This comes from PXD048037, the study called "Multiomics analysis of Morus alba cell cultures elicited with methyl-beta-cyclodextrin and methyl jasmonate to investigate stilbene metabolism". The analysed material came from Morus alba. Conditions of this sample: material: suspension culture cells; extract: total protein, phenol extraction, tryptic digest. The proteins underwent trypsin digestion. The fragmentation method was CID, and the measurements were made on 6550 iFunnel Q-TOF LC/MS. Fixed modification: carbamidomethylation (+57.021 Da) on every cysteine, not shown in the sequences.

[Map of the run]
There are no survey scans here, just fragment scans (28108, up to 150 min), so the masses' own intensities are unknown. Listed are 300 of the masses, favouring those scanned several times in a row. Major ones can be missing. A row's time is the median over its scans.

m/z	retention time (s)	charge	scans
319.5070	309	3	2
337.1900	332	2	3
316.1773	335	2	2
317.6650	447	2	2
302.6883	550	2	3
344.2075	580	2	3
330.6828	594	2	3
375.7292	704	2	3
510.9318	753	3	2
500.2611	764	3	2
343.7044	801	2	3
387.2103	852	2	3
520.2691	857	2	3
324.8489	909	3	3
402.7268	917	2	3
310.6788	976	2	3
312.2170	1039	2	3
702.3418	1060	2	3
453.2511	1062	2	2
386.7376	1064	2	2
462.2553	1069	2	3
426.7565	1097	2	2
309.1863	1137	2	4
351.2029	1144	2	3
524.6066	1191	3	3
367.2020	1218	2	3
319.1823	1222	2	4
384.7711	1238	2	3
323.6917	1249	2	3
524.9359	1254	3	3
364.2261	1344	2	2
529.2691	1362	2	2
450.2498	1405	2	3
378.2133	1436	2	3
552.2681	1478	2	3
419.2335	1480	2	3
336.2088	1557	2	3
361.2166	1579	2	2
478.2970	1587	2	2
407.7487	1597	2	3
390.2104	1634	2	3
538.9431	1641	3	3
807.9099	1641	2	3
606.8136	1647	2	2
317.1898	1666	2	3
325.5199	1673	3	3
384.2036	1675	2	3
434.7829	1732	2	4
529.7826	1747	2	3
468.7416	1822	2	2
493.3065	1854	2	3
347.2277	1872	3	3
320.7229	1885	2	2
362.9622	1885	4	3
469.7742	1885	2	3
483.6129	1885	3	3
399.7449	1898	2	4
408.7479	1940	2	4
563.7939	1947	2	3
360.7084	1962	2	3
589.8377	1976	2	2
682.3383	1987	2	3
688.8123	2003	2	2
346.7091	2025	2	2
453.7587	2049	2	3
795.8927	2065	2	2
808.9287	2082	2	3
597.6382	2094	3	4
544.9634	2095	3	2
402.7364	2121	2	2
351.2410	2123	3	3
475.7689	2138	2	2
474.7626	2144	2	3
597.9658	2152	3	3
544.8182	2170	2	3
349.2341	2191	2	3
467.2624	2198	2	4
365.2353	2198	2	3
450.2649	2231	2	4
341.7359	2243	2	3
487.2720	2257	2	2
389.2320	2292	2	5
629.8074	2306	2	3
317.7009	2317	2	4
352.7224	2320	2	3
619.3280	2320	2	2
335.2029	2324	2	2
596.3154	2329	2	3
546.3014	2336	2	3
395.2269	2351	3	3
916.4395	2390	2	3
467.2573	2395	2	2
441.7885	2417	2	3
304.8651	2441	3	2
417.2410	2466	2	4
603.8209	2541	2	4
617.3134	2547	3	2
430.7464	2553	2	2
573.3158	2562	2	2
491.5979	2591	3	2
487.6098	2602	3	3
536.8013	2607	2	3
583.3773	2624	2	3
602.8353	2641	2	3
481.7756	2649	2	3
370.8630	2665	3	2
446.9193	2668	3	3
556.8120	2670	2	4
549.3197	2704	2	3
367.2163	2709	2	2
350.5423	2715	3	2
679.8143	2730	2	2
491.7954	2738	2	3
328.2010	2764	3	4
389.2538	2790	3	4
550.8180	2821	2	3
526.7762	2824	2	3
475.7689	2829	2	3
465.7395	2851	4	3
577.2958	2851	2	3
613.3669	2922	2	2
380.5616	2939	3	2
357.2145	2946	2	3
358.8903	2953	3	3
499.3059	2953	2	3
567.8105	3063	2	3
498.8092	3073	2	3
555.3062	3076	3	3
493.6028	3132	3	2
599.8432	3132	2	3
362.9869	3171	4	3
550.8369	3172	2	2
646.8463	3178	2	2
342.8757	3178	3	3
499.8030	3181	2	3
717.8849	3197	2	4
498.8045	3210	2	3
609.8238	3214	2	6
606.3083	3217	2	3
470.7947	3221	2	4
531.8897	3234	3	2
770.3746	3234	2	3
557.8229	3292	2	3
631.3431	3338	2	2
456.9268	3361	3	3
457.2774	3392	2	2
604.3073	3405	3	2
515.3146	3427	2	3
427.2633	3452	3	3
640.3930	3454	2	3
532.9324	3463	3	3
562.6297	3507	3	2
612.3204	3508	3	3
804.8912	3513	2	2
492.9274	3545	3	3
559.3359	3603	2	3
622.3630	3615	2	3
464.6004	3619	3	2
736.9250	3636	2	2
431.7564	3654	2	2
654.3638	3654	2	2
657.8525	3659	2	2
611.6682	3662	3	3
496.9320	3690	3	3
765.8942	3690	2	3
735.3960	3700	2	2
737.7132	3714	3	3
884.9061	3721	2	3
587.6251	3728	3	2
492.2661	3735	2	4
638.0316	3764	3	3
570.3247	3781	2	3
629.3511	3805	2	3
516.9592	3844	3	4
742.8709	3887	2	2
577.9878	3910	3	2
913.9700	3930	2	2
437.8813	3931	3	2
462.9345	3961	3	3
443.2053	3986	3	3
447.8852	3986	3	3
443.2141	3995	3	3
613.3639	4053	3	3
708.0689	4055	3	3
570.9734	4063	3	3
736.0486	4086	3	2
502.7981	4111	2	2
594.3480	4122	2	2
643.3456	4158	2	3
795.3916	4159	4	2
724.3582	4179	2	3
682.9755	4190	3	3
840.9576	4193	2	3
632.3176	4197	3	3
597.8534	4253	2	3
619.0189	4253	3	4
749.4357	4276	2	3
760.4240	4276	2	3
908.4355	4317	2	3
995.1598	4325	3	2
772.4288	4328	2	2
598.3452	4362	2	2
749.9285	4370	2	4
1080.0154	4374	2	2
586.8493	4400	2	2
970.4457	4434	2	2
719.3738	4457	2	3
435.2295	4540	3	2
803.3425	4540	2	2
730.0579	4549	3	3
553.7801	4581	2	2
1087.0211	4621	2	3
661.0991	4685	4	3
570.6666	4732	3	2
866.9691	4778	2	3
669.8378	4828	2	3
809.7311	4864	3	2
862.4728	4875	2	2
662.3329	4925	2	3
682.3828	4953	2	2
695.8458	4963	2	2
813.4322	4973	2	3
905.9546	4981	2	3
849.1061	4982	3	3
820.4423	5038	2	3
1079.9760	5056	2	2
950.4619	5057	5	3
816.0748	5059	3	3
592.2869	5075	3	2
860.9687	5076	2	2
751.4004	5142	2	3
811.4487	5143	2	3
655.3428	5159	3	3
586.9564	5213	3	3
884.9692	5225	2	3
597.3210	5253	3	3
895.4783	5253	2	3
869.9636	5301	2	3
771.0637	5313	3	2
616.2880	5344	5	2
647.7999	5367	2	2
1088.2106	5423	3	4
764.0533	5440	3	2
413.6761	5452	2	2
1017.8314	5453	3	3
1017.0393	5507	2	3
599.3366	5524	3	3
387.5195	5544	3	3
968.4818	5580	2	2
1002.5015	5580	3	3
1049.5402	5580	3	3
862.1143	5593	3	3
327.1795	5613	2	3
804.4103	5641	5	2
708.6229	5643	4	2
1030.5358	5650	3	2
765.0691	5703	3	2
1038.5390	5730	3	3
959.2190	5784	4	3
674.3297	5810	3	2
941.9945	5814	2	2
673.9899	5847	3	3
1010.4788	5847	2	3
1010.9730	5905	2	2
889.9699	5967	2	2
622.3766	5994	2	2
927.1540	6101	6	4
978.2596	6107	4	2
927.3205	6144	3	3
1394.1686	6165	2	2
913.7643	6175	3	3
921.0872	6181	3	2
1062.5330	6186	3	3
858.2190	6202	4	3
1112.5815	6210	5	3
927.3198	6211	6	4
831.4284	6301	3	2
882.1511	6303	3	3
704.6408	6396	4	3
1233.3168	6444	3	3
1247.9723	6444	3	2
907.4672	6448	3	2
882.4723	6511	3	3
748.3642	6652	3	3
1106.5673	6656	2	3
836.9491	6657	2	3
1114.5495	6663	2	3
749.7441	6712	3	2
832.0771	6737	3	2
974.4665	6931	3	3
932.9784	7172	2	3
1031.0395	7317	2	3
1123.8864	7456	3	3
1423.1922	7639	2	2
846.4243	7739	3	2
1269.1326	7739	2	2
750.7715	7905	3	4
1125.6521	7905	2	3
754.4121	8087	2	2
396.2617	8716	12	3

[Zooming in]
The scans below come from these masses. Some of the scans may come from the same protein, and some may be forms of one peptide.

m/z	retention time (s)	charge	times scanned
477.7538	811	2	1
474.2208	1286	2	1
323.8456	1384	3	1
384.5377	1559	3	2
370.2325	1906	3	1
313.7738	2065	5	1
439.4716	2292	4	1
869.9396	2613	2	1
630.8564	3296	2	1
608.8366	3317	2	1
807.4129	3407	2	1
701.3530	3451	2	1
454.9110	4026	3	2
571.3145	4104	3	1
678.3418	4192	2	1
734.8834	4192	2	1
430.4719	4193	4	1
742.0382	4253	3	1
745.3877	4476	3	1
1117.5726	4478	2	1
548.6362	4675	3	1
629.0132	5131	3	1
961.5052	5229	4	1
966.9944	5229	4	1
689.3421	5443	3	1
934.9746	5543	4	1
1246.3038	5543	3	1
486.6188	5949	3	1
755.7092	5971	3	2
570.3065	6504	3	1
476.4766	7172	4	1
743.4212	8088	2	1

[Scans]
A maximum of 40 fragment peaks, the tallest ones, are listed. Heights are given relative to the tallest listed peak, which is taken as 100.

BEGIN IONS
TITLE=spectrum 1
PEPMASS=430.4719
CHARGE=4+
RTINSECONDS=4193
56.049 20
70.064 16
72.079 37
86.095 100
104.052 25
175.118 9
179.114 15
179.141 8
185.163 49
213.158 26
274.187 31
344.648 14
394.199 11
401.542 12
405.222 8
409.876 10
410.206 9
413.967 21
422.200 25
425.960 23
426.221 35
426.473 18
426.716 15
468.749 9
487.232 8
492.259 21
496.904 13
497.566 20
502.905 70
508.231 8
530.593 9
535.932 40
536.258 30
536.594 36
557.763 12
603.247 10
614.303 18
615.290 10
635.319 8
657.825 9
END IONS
Candidate: LVLEVAQHLGESMVR plus a potassium ion in place of a proton (+37.956 Da), site not determined - 90%
Annotated peaks: 72.08 -> imm. V, 86.10 -> imm. L/I, 104.05 -> imm. M, 175.12 -> y1, 185.16 -> a2, 213.16 -> b2, 274.19 -> y2, 405.22 -> y3, 422.20 -> y11^3, 426.22 -> precursor-NH3^4, 426.47 -> precursor-NH3^4 iso1, 492.26 -> y4, 502.91 -> y13^3, 535.93 -> y14^3, 614.30 -> b11^2, 657.83 -> b12^2

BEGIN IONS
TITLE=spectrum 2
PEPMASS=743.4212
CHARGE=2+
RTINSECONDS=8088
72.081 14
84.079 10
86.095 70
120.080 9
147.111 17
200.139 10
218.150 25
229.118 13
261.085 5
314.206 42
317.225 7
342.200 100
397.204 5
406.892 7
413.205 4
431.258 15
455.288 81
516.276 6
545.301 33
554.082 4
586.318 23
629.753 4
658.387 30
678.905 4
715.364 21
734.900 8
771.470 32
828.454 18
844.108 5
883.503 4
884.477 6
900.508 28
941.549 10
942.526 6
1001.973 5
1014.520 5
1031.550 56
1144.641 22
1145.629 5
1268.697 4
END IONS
Candidate: (fo)-TVLIMELINNVAK - 90%
Annotated peaks: 72.08 -> imm. V, 84.08 -> imm. K-NH3, 86.10 -> imm. L/I, 147.11 -> y1, 200.14 -> y2-H2O, 218.15 -> y2, 229.12 -> b2, 314.21 -> a3, 342.20 -> b3, 431.26 -> y4, 455.29 -> b4, 516.28 -> y9^2, 545.30 -> y5, 586.32 -> b5, 658.39 -> y6, 678.91 -> y12^2, 715.36 -> b6, 734.90 -> precursor-NH3^2, 771.47 -> y7, 828.45 -> b7, 883.50 -> y8-NH3, 900.51 -> y8, 941.55 -> b8, 1014.52 -> y9-NH3, 1031.55 -> y9, 1144.64 -> y10, 1268.70 -> b11

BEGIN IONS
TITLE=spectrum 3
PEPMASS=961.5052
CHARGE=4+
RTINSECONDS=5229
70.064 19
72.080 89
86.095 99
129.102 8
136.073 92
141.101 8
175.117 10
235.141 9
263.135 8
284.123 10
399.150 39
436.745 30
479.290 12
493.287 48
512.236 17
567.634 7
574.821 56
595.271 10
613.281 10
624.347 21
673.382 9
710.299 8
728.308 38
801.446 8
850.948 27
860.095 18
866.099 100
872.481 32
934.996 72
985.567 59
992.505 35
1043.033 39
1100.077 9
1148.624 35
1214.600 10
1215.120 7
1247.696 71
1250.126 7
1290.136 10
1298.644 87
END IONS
Candidate: KGSITSVQAIYVPADDLTDPAPATTFAHLDATTVLSR - 90%
Annotated peaks: 70.06 -> imm. P, 72.08 -> imm. V, 86.10 -> imm. L/I, 136.07 -> imm. Y, 175.12 -> y1, 235.14 -> b5-H2O^2, 284.12 -> internal-PAD, 399.15 -> internal-PADD, 436.75 -> b9^2, 493.29 -> b10^2, 512.24 -> internal-PADDL, 567.63 -> y16^3, 574.82 -> b11^2, 613.28 -> internal-PADDLT, 624.35 -> b12^2, 673.38 -> b7, 801.45 -> b8, 850.95 -> y16^2, 866.10 -> y25^3, 872.48 -> b9, 935.00 -> y18^2, 985.57 -> b10, 992.51 -> y19^2, 1043.03 -> y20^2, 1148.62 -> b11, 1214.60 -> y23^2, 1247.70 -> b12, 1250.13 -> y24^2, 1290.14 -> y25-NH3^2, 1298.64 -> y25^2

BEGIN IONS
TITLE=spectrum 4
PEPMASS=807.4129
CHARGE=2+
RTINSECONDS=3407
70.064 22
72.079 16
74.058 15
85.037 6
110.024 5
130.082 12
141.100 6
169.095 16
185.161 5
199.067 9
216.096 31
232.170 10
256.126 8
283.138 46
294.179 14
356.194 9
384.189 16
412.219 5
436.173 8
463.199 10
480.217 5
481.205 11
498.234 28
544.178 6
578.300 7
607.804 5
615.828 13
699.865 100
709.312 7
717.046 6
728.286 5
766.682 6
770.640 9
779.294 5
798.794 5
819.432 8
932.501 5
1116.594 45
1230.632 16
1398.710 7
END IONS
Candidate: TNPANPSIELGPEFK - 90%
Annotated peaks: 70.06 -> imm. P, 141.10 -> internal-PA-CO, 169.10 -> internal-PA, 216.10 -> b2, 283.14 -> internal-NPA, 294.18 -> y2, 356.19 -> a4, 384.19 -> b4, 412.22 -> internal-NPSI, 480.22 -> b5-H2O, 481.21 -> b5-NH3, 498.23 -> b5, 615.83 -> y11^2, 699.87 -> y13^2, 819.43 -> y7, 932.50 -> y8, 1116.59 -> y10, 1230.63 -> y11, 1398.71 -> y13

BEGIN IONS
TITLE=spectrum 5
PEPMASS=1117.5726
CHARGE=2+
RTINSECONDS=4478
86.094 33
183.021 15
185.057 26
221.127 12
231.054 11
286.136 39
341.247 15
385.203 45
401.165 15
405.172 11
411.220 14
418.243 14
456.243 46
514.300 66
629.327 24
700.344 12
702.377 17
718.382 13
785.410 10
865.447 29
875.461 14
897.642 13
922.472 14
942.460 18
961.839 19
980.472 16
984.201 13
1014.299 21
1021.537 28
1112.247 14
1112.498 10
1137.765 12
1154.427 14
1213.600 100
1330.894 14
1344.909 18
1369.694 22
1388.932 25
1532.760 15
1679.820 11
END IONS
Candidate: VDAVVAFYGVPSSELADPAQAK - 90%
Annotated peaks: 86.09 -> imm. L/I, 286.14 -> b3, 385.20 -> b4, 401.17 -> internal-PSSE, 514.30 -> y5, 629.33 -> y6, 702.38 -> b7, 865.45 -> b8, 922.47 -> b9, 1021.54 -> b10, 1213.60 -> y12, 1369.69 -> y14, 1532.76 -> y15, 1679.82 -> y16

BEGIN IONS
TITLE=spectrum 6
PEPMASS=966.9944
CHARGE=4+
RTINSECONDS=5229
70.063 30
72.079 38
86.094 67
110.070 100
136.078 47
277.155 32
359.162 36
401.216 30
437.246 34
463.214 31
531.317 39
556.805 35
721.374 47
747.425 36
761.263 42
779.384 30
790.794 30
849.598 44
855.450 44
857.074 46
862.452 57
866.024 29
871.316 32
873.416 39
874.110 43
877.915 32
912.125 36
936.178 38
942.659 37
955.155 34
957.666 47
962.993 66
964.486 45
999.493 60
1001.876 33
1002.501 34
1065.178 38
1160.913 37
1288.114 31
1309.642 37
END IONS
Candidate: KGSITSVQAIYVPADDLTDPAPATTFAHLDATTVLSR with a sodium ion in place of a proton (+21.982 Da) (unlocalised) - 35%
Annotated peaks: 70.06 -> imm. P, 72.08 -> imm. V, 86.09 -> imm. L/I, 110.07 -> imm. H, 401.22 -> b8^2, 556.81 -> y10^2, 747.43 -> y7, 855.45 -> b9-NH3, 862.45 -> y8, 873.42 -> y25^3

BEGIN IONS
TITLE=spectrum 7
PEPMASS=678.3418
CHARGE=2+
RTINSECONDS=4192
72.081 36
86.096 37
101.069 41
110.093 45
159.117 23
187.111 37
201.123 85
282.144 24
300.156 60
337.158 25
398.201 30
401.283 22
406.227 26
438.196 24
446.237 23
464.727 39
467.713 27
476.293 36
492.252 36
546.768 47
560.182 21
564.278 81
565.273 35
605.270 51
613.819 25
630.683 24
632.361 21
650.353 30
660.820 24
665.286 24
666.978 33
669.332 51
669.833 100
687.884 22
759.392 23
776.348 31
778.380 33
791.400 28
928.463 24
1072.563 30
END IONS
Candidate: EVAQHLGESMVR - 99%
Annotated peaks: 72.08 -> imm. V, 86.10 -> imm. L/I, 101.07 -> imm. Q, 201.12 -> a2, 282.14 -> b3-H2O, 300.16 -> b3, 337.16 -> internal-AQH, 467.71 -> b9-NH3^2, 492.25 -> y4, 564.28 -> y10^2, 565.27 -> b5, 613.82 -> y11^2, 669.33 -> precursor-H2O^2, 669.83 -> precursor-NH3^2, 791.40 -> y7, 928.46 -> y8

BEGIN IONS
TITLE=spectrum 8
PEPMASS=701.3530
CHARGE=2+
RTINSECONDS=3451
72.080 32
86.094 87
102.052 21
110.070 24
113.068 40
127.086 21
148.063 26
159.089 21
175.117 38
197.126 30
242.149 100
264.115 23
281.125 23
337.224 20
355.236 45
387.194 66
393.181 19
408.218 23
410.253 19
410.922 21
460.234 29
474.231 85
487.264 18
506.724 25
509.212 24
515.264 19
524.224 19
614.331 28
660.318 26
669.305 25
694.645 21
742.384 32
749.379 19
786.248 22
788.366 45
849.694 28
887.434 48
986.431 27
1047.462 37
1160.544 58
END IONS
Candidate: AAVLCVQWSPDR - 99%
Annotated peaks: 72.08 -> imm. V, 86.09 -> imm. L/I, 175.12 -> y1, 242.15 -> b3, 337.22 -> b4-H2O, 355.24 -> b4, 387.19 -> y3, 474.23 -> y4, 515.26 -> b5, 614.33 -> b6, 660.32 -> y5, 742.38 -> b7, 788.37 -> y6, 887.43 -> y7, 1047.46 -> y8, 1160.54 -> y9

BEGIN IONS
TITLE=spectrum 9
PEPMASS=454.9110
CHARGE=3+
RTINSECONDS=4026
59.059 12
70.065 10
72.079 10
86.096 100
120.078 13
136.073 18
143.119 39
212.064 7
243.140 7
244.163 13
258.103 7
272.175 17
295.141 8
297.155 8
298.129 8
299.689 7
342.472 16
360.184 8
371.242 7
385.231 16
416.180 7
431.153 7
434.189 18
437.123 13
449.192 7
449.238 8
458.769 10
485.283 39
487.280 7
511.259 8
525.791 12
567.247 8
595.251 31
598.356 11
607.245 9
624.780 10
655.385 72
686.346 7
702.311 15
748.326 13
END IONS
Candidate: FFDNAIGINVPR - 99%
Annotated peaks: 70.07 -> imm. P, 72.08 -> imm. V, 86.10 -> imm. L/I, 120.08 -> imm. F, 272.18 -> y2, 295.14 -> b2, 299.69 -> y5^2, 371.24 -> y3, 449.24 -> precursor-NH3^3, 485.28 -> y4, 525.79 -> y10-H2O^2, 595.25 -> b5, 598.36 -> y5, 655.39 -> y6, 748.33 -> b7-NH3

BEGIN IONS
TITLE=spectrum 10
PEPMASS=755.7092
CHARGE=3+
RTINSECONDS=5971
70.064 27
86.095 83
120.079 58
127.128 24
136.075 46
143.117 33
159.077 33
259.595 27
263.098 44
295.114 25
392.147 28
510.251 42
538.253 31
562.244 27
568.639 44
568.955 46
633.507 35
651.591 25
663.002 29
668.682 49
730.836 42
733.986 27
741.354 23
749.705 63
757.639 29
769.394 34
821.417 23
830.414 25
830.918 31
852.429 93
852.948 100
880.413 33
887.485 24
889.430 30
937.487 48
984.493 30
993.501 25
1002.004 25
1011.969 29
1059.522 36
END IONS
Candidate: unidentified

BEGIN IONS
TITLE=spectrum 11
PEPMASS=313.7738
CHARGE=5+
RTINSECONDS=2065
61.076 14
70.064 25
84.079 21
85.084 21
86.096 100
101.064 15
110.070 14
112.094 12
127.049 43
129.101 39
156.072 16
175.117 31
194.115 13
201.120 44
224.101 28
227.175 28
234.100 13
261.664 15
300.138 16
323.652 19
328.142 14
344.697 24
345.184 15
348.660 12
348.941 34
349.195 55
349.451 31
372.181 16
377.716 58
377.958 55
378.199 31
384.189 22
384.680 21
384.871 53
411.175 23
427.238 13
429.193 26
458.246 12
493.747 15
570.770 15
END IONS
Candidate: GDLKTDHYLPIHR - 85%
Annotated peaks: 70.06 -> imm. P, 84.08 -> imm. K-NH3, 86.10 -> imm. L/I, 110.07 -> imm. H, 175.12 -> y1, 261.66 -> y4^2, 384.19 -> b7^2, 427.24 -> y10^3

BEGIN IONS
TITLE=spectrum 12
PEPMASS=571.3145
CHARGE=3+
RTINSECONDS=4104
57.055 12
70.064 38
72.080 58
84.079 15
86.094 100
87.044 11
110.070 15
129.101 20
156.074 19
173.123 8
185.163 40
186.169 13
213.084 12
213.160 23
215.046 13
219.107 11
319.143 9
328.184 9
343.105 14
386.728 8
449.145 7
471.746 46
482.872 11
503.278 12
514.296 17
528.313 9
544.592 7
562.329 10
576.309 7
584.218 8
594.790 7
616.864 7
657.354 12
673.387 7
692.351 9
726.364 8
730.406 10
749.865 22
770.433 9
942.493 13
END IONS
Candidate: SGVK(carb)LEIPDGAVLENK - 35%
Annotated peaks: 70.06 -> imm. P, 72.08 -> imm. V, 86.09 -> imm. L/I, 129.10 -> y1-H2O, 185.16 -> internal-VL-CO, 213.08 -> internal-PD, 213.16 -> internal-VL, 471.75 -> y9^2, 503.28 -> y4, 528.31 -> b5, 657.35 -> b6, 673.39 -> y6, 730.41 -> y7, 770.43 -> b7, 942.49 -> y9

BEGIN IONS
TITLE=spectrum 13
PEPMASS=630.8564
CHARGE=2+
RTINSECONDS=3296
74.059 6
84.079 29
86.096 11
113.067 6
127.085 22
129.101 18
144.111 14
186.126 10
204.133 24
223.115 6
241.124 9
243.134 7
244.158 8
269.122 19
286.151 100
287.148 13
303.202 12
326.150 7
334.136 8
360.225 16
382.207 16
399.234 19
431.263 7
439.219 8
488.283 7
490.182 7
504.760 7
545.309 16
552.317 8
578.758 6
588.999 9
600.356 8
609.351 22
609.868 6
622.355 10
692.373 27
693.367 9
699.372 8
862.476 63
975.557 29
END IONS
Candidate: GGK(carb)IGLFGGAGVGK - 70%; else (carb)-GGKIGLFGGAGVGK - 15%
Same sequence; the site is what is uncertain.
Annotated peaks (first sequence): 86.10 -> imm. L/I, 129.10 -> y1-H2O, 204.13 -> y2, 269.12 -> b3-NH3, 286.15 -> b3, 303.20 -> y3, 360.23 -> y4, 382.21 -> b4-NH3, 399.23 -> b4, 431.26 -> y5, 488.28 -> y6, 545.31 -> y7, 552.32 -> b6-NH3, 692.37 -> y8, 862.48 -> y10, 975.56 -> y11

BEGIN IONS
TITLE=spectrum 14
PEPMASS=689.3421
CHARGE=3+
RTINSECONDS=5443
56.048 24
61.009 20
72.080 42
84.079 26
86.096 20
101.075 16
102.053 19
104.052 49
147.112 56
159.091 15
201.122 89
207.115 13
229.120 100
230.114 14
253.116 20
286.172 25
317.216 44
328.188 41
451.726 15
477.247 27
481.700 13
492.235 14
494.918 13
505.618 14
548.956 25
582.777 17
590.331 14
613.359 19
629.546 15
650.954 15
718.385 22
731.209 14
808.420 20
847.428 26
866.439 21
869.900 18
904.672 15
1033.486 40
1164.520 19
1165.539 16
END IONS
Candidate: DLVVSVMSAMGEEQICGLK - 75%
Annotated peaks: 72.08 -> imm. V, 84.08 -> imm. K-NH3, 86.10 -> imm. L/I, 102.05 -> imm. E, 104.05 -> imm. M, 147.11 -> y1, 201.12 -> a2, 229.12 -> b2, 286.17 -> internal-VVS, 317.22 -> y3, 328.19 -> b3, 477.25 -> y4, 582.78 -> y10^2, 590.33 -> y5, 613.36 -> b6, 718.39 -> y6, 847.43 -> y7, 869.90 -> y16^2, 1033.49 -> b10, 1164.52 -> y10

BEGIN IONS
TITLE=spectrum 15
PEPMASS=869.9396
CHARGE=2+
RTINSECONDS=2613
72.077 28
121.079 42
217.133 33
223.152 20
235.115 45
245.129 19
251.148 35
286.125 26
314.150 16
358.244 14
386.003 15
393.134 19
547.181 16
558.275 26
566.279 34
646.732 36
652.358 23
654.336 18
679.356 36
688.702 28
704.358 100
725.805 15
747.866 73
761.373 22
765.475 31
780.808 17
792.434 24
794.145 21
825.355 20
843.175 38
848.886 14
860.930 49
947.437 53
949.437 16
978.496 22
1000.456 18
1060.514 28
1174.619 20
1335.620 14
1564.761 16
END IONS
Candidate: MLSPHILGEGHYGTAR - 90%
Annotated peaks: 217.13 -> a2, 245.13 -> b2, 251.15 -> internal-HI, 314.15 -> b3-H2O, 566.28 -> b5, 679.36 -> b6, 704.36 -> y6, 747.87 -> y14^2, 761.37 -> y7, 792.43 -> b7, 860.93 -> precursor-H2O^2, 947.44 -> y9, 978.50 -> b9, 1060.51 -> y10, 1564.76 -> b15

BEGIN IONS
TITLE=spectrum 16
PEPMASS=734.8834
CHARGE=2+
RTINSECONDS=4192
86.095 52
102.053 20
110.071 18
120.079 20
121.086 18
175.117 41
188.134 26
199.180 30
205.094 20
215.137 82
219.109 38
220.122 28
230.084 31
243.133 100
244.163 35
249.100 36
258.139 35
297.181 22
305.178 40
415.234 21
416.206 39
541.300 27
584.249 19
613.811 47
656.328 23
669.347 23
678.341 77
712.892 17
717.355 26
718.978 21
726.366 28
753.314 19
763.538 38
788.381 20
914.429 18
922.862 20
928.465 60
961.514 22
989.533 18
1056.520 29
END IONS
Candidate: LEVAQHLGESMVR - 60%
Annotated peaks: 86.10 -> imm. L/I, 110.07 -> imm. H, 175.12 -> y1, 215.14 -> a2, 243.13 -> b2, 541.30 -> b5, 613.81 -> y11^2, 669.35 -> y12-H2O^2, 678.34 -> y12^2, 726.37 -> precursor-NH3^2, 928.47 -> y8, 1056.52 -> y9

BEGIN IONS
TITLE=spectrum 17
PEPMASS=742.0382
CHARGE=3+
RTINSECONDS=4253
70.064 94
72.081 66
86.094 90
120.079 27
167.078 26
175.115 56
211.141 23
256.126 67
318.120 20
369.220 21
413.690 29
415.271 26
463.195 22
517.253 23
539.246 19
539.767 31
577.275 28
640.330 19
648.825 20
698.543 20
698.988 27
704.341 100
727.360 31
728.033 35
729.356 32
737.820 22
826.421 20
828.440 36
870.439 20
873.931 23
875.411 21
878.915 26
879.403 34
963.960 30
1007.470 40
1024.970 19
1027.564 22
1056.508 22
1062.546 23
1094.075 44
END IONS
Candidate: unknown

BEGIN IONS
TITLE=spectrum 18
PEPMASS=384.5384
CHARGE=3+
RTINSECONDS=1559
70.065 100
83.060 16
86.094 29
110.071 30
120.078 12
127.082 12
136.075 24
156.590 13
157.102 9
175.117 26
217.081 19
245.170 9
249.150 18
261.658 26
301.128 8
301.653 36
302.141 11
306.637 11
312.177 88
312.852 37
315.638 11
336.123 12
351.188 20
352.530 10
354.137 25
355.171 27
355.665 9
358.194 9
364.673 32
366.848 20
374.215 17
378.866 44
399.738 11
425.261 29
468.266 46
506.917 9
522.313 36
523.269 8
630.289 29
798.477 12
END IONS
Candidate: TDHYLPIHR - 99%
Annotated peaks: 70.07 -> imm. P, 86.09 -> imm. L/I, 110.07 -> imm. H, 136.08 -> imm. Y, 156.59 -> y2^2, 175.12 -> y1, 217.08 -> b2, 261.66 -> y4^2, 301.13 -> internal-HY, 306.64 -> b5-H2O^2, 312.18 -> y2, 354.14 -> b3, 355.17 -> b6-H2O^2, 378.87 -> precursor-NH3^3, 399.74 -> y6^2, 425.26 -> y3, 468.27 -> y7^2, 522.31 -> y4, 630.29 -> b5, 798.48 -> y6

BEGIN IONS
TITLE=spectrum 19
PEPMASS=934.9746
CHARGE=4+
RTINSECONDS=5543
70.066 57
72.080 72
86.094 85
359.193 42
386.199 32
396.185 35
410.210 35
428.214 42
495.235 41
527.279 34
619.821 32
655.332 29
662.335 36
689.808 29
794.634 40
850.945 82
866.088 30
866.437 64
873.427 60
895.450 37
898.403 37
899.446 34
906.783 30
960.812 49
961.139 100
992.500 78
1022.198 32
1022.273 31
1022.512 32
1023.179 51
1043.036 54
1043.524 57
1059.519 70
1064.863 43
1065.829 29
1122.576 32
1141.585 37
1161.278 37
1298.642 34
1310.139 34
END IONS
Candidate: unknown

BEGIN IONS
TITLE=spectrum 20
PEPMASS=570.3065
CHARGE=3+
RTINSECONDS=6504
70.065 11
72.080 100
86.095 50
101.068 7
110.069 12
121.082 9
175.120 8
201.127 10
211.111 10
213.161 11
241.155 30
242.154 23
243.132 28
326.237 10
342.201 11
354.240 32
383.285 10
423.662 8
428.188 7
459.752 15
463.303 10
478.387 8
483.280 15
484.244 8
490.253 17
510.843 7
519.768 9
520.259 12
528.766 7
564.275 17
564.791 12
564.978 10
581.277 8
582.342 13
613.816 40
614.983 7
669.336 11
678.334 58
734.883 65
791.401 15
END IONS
Relative to scan 7, the neutral mass is about 353.23 Da heavier. The peaks in common include scan 7's y7, y10^2 and y11^2.
Candidate: (fo)-LVLEVAQHLGESMVR - 80%
Annotated peaks: 72.08 -> imm. V, 86.10 -> imm. L/I, 110.07 -> imm. H, 175.12 -> y1, 213.16 -> a2, 241.16 -> b2, 243.13 -> internal-LE, 342.20 -> internal-VLE, 354.24 -> b3, 459.75 -> b8^2, 483.28 -> b4, 490.25 -> y13^3, 519.77 -> y9-H2O^2, 520.26 -> y9-NH3^2, 528.77 -> y9^2, 564.28 -> y10^2, 582.34 -> b5, 613.82 -> y11^2, 669.34 -> y12-H2O^2, 678.33 -> y6, 734.88 -> y13^2, 791.40 -> y7

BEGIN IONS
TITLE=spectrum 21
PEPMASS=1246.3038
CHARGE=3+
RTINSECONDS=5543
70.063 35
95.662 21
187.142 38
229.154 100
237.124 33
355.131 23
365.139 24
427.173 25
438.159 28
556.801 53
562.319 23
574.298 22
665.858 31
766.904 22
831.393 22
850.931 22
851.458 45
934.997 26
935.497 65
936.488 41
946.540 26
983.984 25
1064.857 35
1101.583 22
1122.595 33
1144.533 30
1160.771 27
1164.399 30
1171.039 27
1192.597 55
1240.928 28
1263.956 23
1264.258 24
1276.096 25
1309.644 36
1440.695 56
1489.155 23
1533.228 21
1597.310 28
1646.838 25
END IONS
Candidate: no peptide assigned

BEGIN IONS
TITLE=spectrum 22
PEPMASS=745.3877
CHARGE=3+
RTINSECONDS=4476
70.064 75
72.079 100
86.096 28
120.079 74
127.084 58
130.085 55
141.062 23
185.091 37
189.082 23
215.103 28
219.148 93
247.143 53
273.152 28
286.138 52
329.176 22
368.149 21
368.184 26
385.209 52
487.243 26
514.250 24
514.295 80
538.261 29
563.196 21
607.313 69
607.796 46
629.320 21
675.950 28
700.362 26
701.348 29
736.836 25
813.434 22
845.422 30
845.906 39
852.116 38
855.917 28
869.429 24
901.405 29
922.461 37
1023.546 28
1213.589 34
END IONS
The same neutral mass as scan 5, at another charge and at about the same time. The peaks in common include scan 5's b3, b4, b9, y5, y6 and y12.
Candidate: VDAVVAFYGVPSSELADPAQAK - 90%
Annotated peaks: 70.06 -> imm. P, 72.08 -> imm. V, 86.10 -> imm. L/I, 120.08 -> imm. F, 130.09 -> y1-NH3, 185.09 -> internal-PS, 215.10 -> b2, 286.14 -> b3, 329.18 -> y3-NH3, 385.21 -> b4, 514.25 -> internal-PSSEL, 514.30 -> y5, 607.31 -> y12^2, 629.32 -> y6, 700.36 -> y7, 813.43 -> y8, 922.46 -> b9, 1213.59 -> y12

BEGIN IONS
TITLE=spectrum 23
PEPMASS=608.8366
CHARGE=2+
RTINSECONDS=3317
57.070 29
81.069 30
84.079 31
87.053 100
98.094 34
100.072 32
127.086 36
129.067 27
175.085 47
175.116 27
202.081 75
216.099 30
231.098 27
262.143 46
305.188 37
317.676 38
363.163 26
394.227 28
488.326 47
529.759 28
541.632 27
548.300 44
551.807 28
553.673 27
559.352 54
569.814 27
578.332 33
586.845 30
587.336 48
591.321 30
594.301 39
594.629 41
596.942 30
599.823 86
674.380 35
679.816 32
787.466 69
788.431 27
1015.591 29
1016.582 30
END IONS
Candidate: NSGK(carb)LDALLSR - 85%
Annotated peaks: 87.05 -> imm. N, 175.12 -> y1, 202.08 -> b2, 488.33 -> y4, 551.81 -> y10^2, 559.35 -> y5, 599.82 -> precursor-H2O^2, 674.38 -> y6, 787.47 -> y7, 1015.59 -> y9

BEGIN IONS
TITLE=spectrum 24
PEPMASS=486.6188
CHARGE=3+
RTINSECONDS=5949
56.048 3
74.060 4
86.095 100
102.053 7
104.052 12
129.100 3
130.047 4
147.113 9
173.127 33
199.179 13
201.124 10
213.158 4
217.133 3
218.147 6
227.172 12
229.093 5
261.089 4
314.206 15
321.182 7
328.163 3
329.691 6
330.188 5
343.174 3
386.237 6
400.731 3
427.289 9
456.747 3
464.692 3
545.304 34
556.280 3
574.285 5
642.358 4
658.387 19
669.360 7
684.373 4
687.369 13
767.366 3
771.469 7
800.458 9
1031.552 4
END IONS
Compared with scan 2, this peptide measures about 27.99 Da lighter. Shared peaks include that scan's y1, y2, y5, y6, y7 and y9. Moved by the same mass: scan 2's b2 to 201.12, b3 to 314.21, b4 to 427.29, b6 to 687.37, b7 to 800.46.
Candidate: TVLIMELINNVAK - 99%
Annotated peaks: 74.06 -> y1^2, 86.10 -> imm. L/I, 104.05 -> imm. M, 129.10 -> y1-H2O, 147.11 -> y1, 173.13 -> a2, 201.12 -> b2, 213.16 -> internal-VL, 218.15 -> y2, 229.09 -> internal-NN, 261.09 -> internal-ME, 314.21 -> b3, 321.18 -> y6-NH3^2, 328.16 -> internal-NNV, 386.24 -> y7^2, 427.29 -> b4, 545.30 -> y5, 658.39 -> y6, 669.36 -> b6-H2O, 687.37 -> b6, 771.47 -> y7, 800.46 -> b7, 1031.55 -> y9

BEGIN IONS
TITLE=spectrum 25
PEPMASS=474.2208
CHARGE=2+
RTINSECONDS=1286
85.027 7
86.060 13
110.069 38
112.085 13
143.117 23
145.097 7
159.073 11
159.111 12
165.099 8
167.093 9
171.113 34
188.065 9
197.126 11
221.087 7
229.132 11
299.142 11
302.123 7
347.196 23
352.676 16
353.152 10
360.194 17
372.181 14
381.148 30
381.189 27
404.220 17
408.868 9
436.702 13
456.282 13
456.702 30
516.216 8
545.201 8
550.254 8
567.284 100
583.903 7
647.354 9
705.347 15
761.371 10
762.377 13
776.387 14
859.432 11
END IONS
Candidate: GEGHYGTAR - 98%
Annotated peaks: 110.07 -> imm. H, 112.09 -> imm. R-NH3, 159.07 -> a2, 229.13 -> y2-NH3, 347.20 -> y3, 352.68 -> y6^2, 353.15 -> a4, 372.18 -> y7-H2O^2, 381.15 -> b4, 381.19 -> y7^2, 404.22 -> y4, 436.70 -> y8-H2O^2, 550.25 -> y5-NH3, 567.28 -> y5, 761.37 -> y7

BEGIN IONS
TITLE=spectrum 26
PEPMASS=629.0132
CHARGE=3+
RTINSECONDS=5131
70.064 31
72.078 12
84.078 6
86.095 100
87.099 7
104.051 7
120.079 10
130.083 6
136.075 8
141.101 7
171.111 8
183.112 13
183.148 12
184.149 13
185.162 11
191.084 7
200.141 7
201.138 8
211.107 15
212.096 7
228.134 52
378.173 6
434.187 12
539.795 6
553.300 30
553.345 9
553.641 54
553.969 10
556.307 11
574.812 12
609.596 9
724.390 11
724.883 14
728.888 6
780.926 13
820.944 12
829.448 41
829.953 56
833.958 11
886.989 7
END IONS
Candidate: INPLADIGIDFDAINRK - 90%
Annotated peaks: 70.06 -> imm. P, 86.10 -> imm. L/I, 87.10 -> imm. L/I iso1, 120.08 -> imm. F, 200.14 -> a2, 211.11 -> b2-NH3, 228.13 -> b2, 574.81 -> y10^2, 724.39 -> y13^2, 780.93 -> y14^2, 820.94 -> y15-NH3^2, 829.45 -> y15^2, 829.95 -> y15^2 iso1

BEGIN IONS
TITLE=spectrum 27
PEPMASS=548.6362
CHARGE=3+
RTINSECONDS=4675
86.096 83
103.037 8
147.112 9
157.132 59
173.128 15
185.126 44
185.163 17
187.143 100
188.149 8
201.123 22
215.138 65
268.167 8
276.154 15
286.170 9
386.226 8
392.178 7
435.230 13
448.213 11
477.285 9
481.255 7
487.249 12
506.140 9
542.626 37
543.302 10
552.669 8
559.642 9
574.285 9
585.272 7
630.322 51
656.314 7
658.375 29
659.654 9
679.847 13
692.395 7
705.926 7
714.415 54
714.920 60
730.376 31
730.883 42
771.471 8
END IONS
Candidate: ALTVLDYLVAHGSER - 90%
Annotated peaks: 86.10 -> imm. L/I, 157.13 -> a2, 185.13 -> b2, 268.17 -> b3-H2O, 392.18 -> internal-LDY, 448.21 -> y4, 542.63 -> precursor-H2O^3, 585.27 -> y5, 630.32 -> y11^2, 656.31 -> y6, 679.85 -> y12^2, 730.38 -> y13^2, 730.88 -> y13^2 iso1

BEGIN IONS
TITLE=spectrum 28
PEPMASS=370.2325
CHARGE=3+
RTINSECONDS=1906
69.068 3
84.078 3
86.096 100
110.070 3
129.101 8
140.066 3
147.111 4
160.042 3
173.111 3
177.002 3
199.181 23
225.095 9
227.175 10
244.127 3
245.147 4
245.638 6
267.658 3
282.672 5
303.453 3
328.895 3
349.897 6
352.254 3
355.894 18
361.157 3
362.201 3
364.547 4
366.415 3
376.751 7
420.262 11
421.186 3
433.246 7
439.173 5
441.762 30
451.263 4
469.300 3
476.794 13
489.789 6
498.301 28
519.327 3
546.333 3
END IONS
Candidate: ILSHLIK(carb)NK - 85%
Annotated peaks: 86.10 -> imm. L/I, 110.07 -> imm. H, 129.10 -> y1-H2O, 147.11 -> y1, 199.18 -> a2, 225.10 -> internal-SH, 227.18 -> b2, 244.13 -> y2-NH3, 282.67 -> b5^2, 433.25 -> y7-NH3^2, 441.76 -> y7^2, 451.26 -> b4, 489.79 -> y8-NH3^2, 498.30 -> y8^2, 546.33 -> b5-H2O

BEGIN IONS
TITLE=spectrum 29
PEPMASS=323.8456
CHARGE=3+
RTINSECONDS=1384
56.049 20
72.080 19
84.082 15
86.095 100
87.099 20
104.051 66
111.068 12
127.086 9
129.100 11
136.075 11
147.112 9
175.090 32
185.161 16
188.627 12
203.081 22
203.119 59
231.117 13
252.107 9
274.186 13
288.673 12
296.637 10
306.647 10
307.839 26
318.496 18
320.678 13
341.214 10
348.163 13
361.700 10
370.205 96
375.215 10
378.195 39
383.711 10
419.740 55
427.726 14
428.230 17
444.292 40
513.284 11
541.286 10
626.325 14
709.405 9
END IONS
Candidate: MVINHLDK - 95%
Annotated peaks: 72.08 -> imm. V, 86.10 -> imm. L/I, 87.10 -> imm. L/I iso1, 104.05 -> imm. M, 129.10 -> y1-H2O, 147.11 -> y1, 203.12 -> a2, 231.12 -> b2, 252.11 -> internal-NH, 370.21 -> y6^2, 419.74 -> y7^2, 626.33 -> y5

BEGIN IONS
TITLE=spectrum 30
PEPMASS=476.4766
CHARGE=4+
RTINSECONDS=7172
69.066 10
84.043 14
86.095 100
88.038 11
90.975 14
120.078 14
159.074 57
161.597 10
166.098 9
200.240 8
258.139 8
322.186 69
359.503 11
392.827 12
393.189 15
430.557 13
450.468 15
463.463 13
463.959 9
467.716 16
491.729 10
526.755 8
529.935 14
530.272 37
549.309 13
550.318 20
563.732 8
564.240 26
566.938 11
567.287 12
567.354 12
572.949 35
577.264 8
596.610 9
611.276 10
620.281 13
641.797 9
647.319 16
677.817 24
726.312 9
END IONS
Candidate: unassigned

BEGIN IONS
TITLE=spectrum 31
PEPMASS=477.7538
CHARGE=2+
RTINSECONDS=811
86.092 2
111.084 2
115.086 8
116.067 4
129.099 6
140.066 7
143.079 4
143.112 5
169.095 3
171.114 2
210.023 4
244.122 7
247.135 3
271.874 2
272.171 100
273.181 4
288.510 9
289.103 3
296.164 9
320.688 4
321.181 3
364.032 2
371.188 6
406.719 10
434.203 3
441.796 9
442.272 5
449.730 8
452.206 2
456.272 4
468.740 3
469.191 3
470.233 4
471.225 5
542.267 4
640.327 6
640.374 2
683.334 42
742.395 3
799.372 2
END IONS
Candidate: no peptide assigned

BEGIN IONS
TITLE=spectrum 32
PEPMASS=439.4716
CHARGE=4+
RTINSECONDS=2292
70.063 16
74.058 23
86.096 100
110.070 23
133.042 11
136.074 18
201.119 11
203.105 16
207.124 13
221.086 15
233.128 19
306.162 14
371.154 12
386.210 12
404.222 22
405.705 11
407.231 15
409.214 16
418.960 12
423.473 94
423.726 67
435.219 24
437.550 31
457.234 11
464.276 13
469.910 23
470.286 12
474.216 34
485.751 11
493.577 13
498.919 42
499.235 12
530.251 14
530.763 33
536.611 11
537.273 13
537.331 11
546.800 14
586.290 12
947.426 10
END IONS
Candidate: M(ox)LSPHILGEGHYGTAR - 85%
Annotated peaks: 70.06 -> imm. P, 74.06 -> imm. T, 86.10 -> imm. L/I, 110.07 -> imm. H, 136.07 -> imm. Y, 233.13 -> a2, 386.21 -> y4-H2O, 404.22 -> y4, 435.22 -> precursor-NH3^4, 437.55 -> y12^3, 469.91 -> y13^3, 474.22 -> y9^2, 498.92 -> y14^3, 530.76 -> y10^2, 536.61 -> y15^3, 947.43 -> y9

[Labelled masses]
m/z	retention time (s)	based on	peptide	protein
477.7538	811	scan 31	not assigned	-
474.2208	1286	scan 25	GEGHYGTAR	ATP synthase subunit beta (W9R2H6)
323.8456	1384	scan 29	MVINHLDK	CCT-theta (W9RAQ1)
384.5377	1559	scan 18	TDHYLPIHR	ATP synthase subunit beta (W9R2H6)
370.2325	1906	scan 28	ILSHLIK(carb)NK	UTP--glucose-1-phosphate uridylyltransferase (W9S3E1)
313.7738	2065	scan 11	GDLKTDHYLPIHR	ATP synthase subunit beta (W9R2H6)
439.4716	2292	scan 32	M(ox)LSPHILGEGHYGTAR	ATP synthase subunit beta (W9R2H6)
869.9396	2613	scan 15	MLSPHILGEGHYGTAR	ATP synthase subunit beta (W9R2H6)
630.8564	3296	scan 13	GGK(carb)IGLFGGAGVGK (site uncertain)	ATP synthase subunit beta (W9R2H6)
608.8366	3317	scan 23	NSGK(carb)LDALLSR	UTP--glucose-1-phosphate uridylyltransferase (W9S3E1)
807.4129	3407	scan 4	TNPANPSIELGPEFK	UTP--glucose-1-phosphate uridylyltransferase (W9S3E1)
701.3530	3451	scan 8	AAVLCVQWSPDR	WD-40 repeat-containing protein MSI4 (W9QS57)
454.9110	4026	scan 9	FFDNAIGINVPR	UTP--glucose-1-phosphate uridylyltransferase (W9S3E1)
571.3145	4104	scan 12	SGVK(carb)LEIPDGAVLENK (only a guess)	UTP--glucose-1-phosphate uridylyltransferase (W9S3E1), if the peptide is right
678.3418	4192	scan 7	EVAQHLGESMVR	ATP synthase subunit beta (W9R2H6)
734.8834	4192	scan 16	LEVAQHLGESMVR (uncertain)	ATP synthase subunit beta (W9R2H6), if the peptide is right
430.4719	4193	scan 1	LVLEVAQHLGESMVR + a potassium ion in place of a proton (+37.956 Da) (site open)	ATP synthase subunit beta (W9R2H6)
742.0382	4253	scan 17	not assigned	-
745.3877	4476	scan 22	VDAVVAFYGVPSSELADPAQAK	Protein usf (W9QIC5)
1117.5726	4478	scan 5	VDAVVAFYGVPSSELADPAQAK	Protein usf (W9QIC5)
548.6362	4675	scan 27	ALTVLDYLVAHGSER	ENTH domain-containing protein (W9R4X1)
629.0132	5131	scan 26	INPLADIGIDFDAINRK	ENTH domain-containing protein (W9R4X1)
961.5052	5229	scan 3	KGSITSVQAIYVPADDLTDPAPATTFAHLDATTVLSR	ATP synthase subunit beta (W9R2H6)
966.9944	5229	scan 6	KGSITSVQAIYVPADDLTDPAPATTFAHLDATTVLSR and a sodium ion in place of a proton (+21.982 Da), position not fixed by the fragments (only a guess)	ATP synthase subunit beta (W9R2H6), if the peptide is right
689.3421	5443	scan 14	DLVVSVMSAMGEEQICGLK (uncertain)	-
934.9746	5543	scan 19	not assigned	-
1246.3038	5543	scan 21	not assigned	-
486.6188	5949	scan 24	TVLIMELINNVAK	ATP synthase subunit beta (W9R2H6)
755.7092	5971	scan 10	not assigned	-
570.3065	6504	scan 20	(fo)-LVLEVAQHLGESMVR (uncertain)	ATP synthase subunit beta (W9R2H6), if the peptide is right
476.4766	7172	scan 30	not assigned	-
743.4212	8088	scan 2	(fo)-TVLIMELINNVAK	ATP synthase subunit beta (W9R2H6)

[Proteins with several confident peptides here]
- Scans 1, 2, 3, 7, 11, 13, 15, 18, 24, 25 and 32: 9 peptides of ATP synthase subunit beta (L484_025862, W9R2H6, Morus notabilis). These scans cover residues 119-133, 180-192, 223-249, 377-413 and 433-448 of its 555 residues. Scans 6, 16 and 20 may belong here too.
- Scans 4, 9, 23 and 28: 4 peptides of UTP--glucose-1-phosphate uridylyltransferase (L484_007784, W9S3E1, Morus notabilis). These scans cover residues 209-219, 240-248, 350-361 and 395-409 of its 688 residues. Scan 12 may belong here too.
- Scans 26 and 27: 2 peptides of ENTH domain-containing protein (L484_024722, W9R4X1, Morus notabilis). These scans cover residues 83-97 and 778-794 of its 916 residues.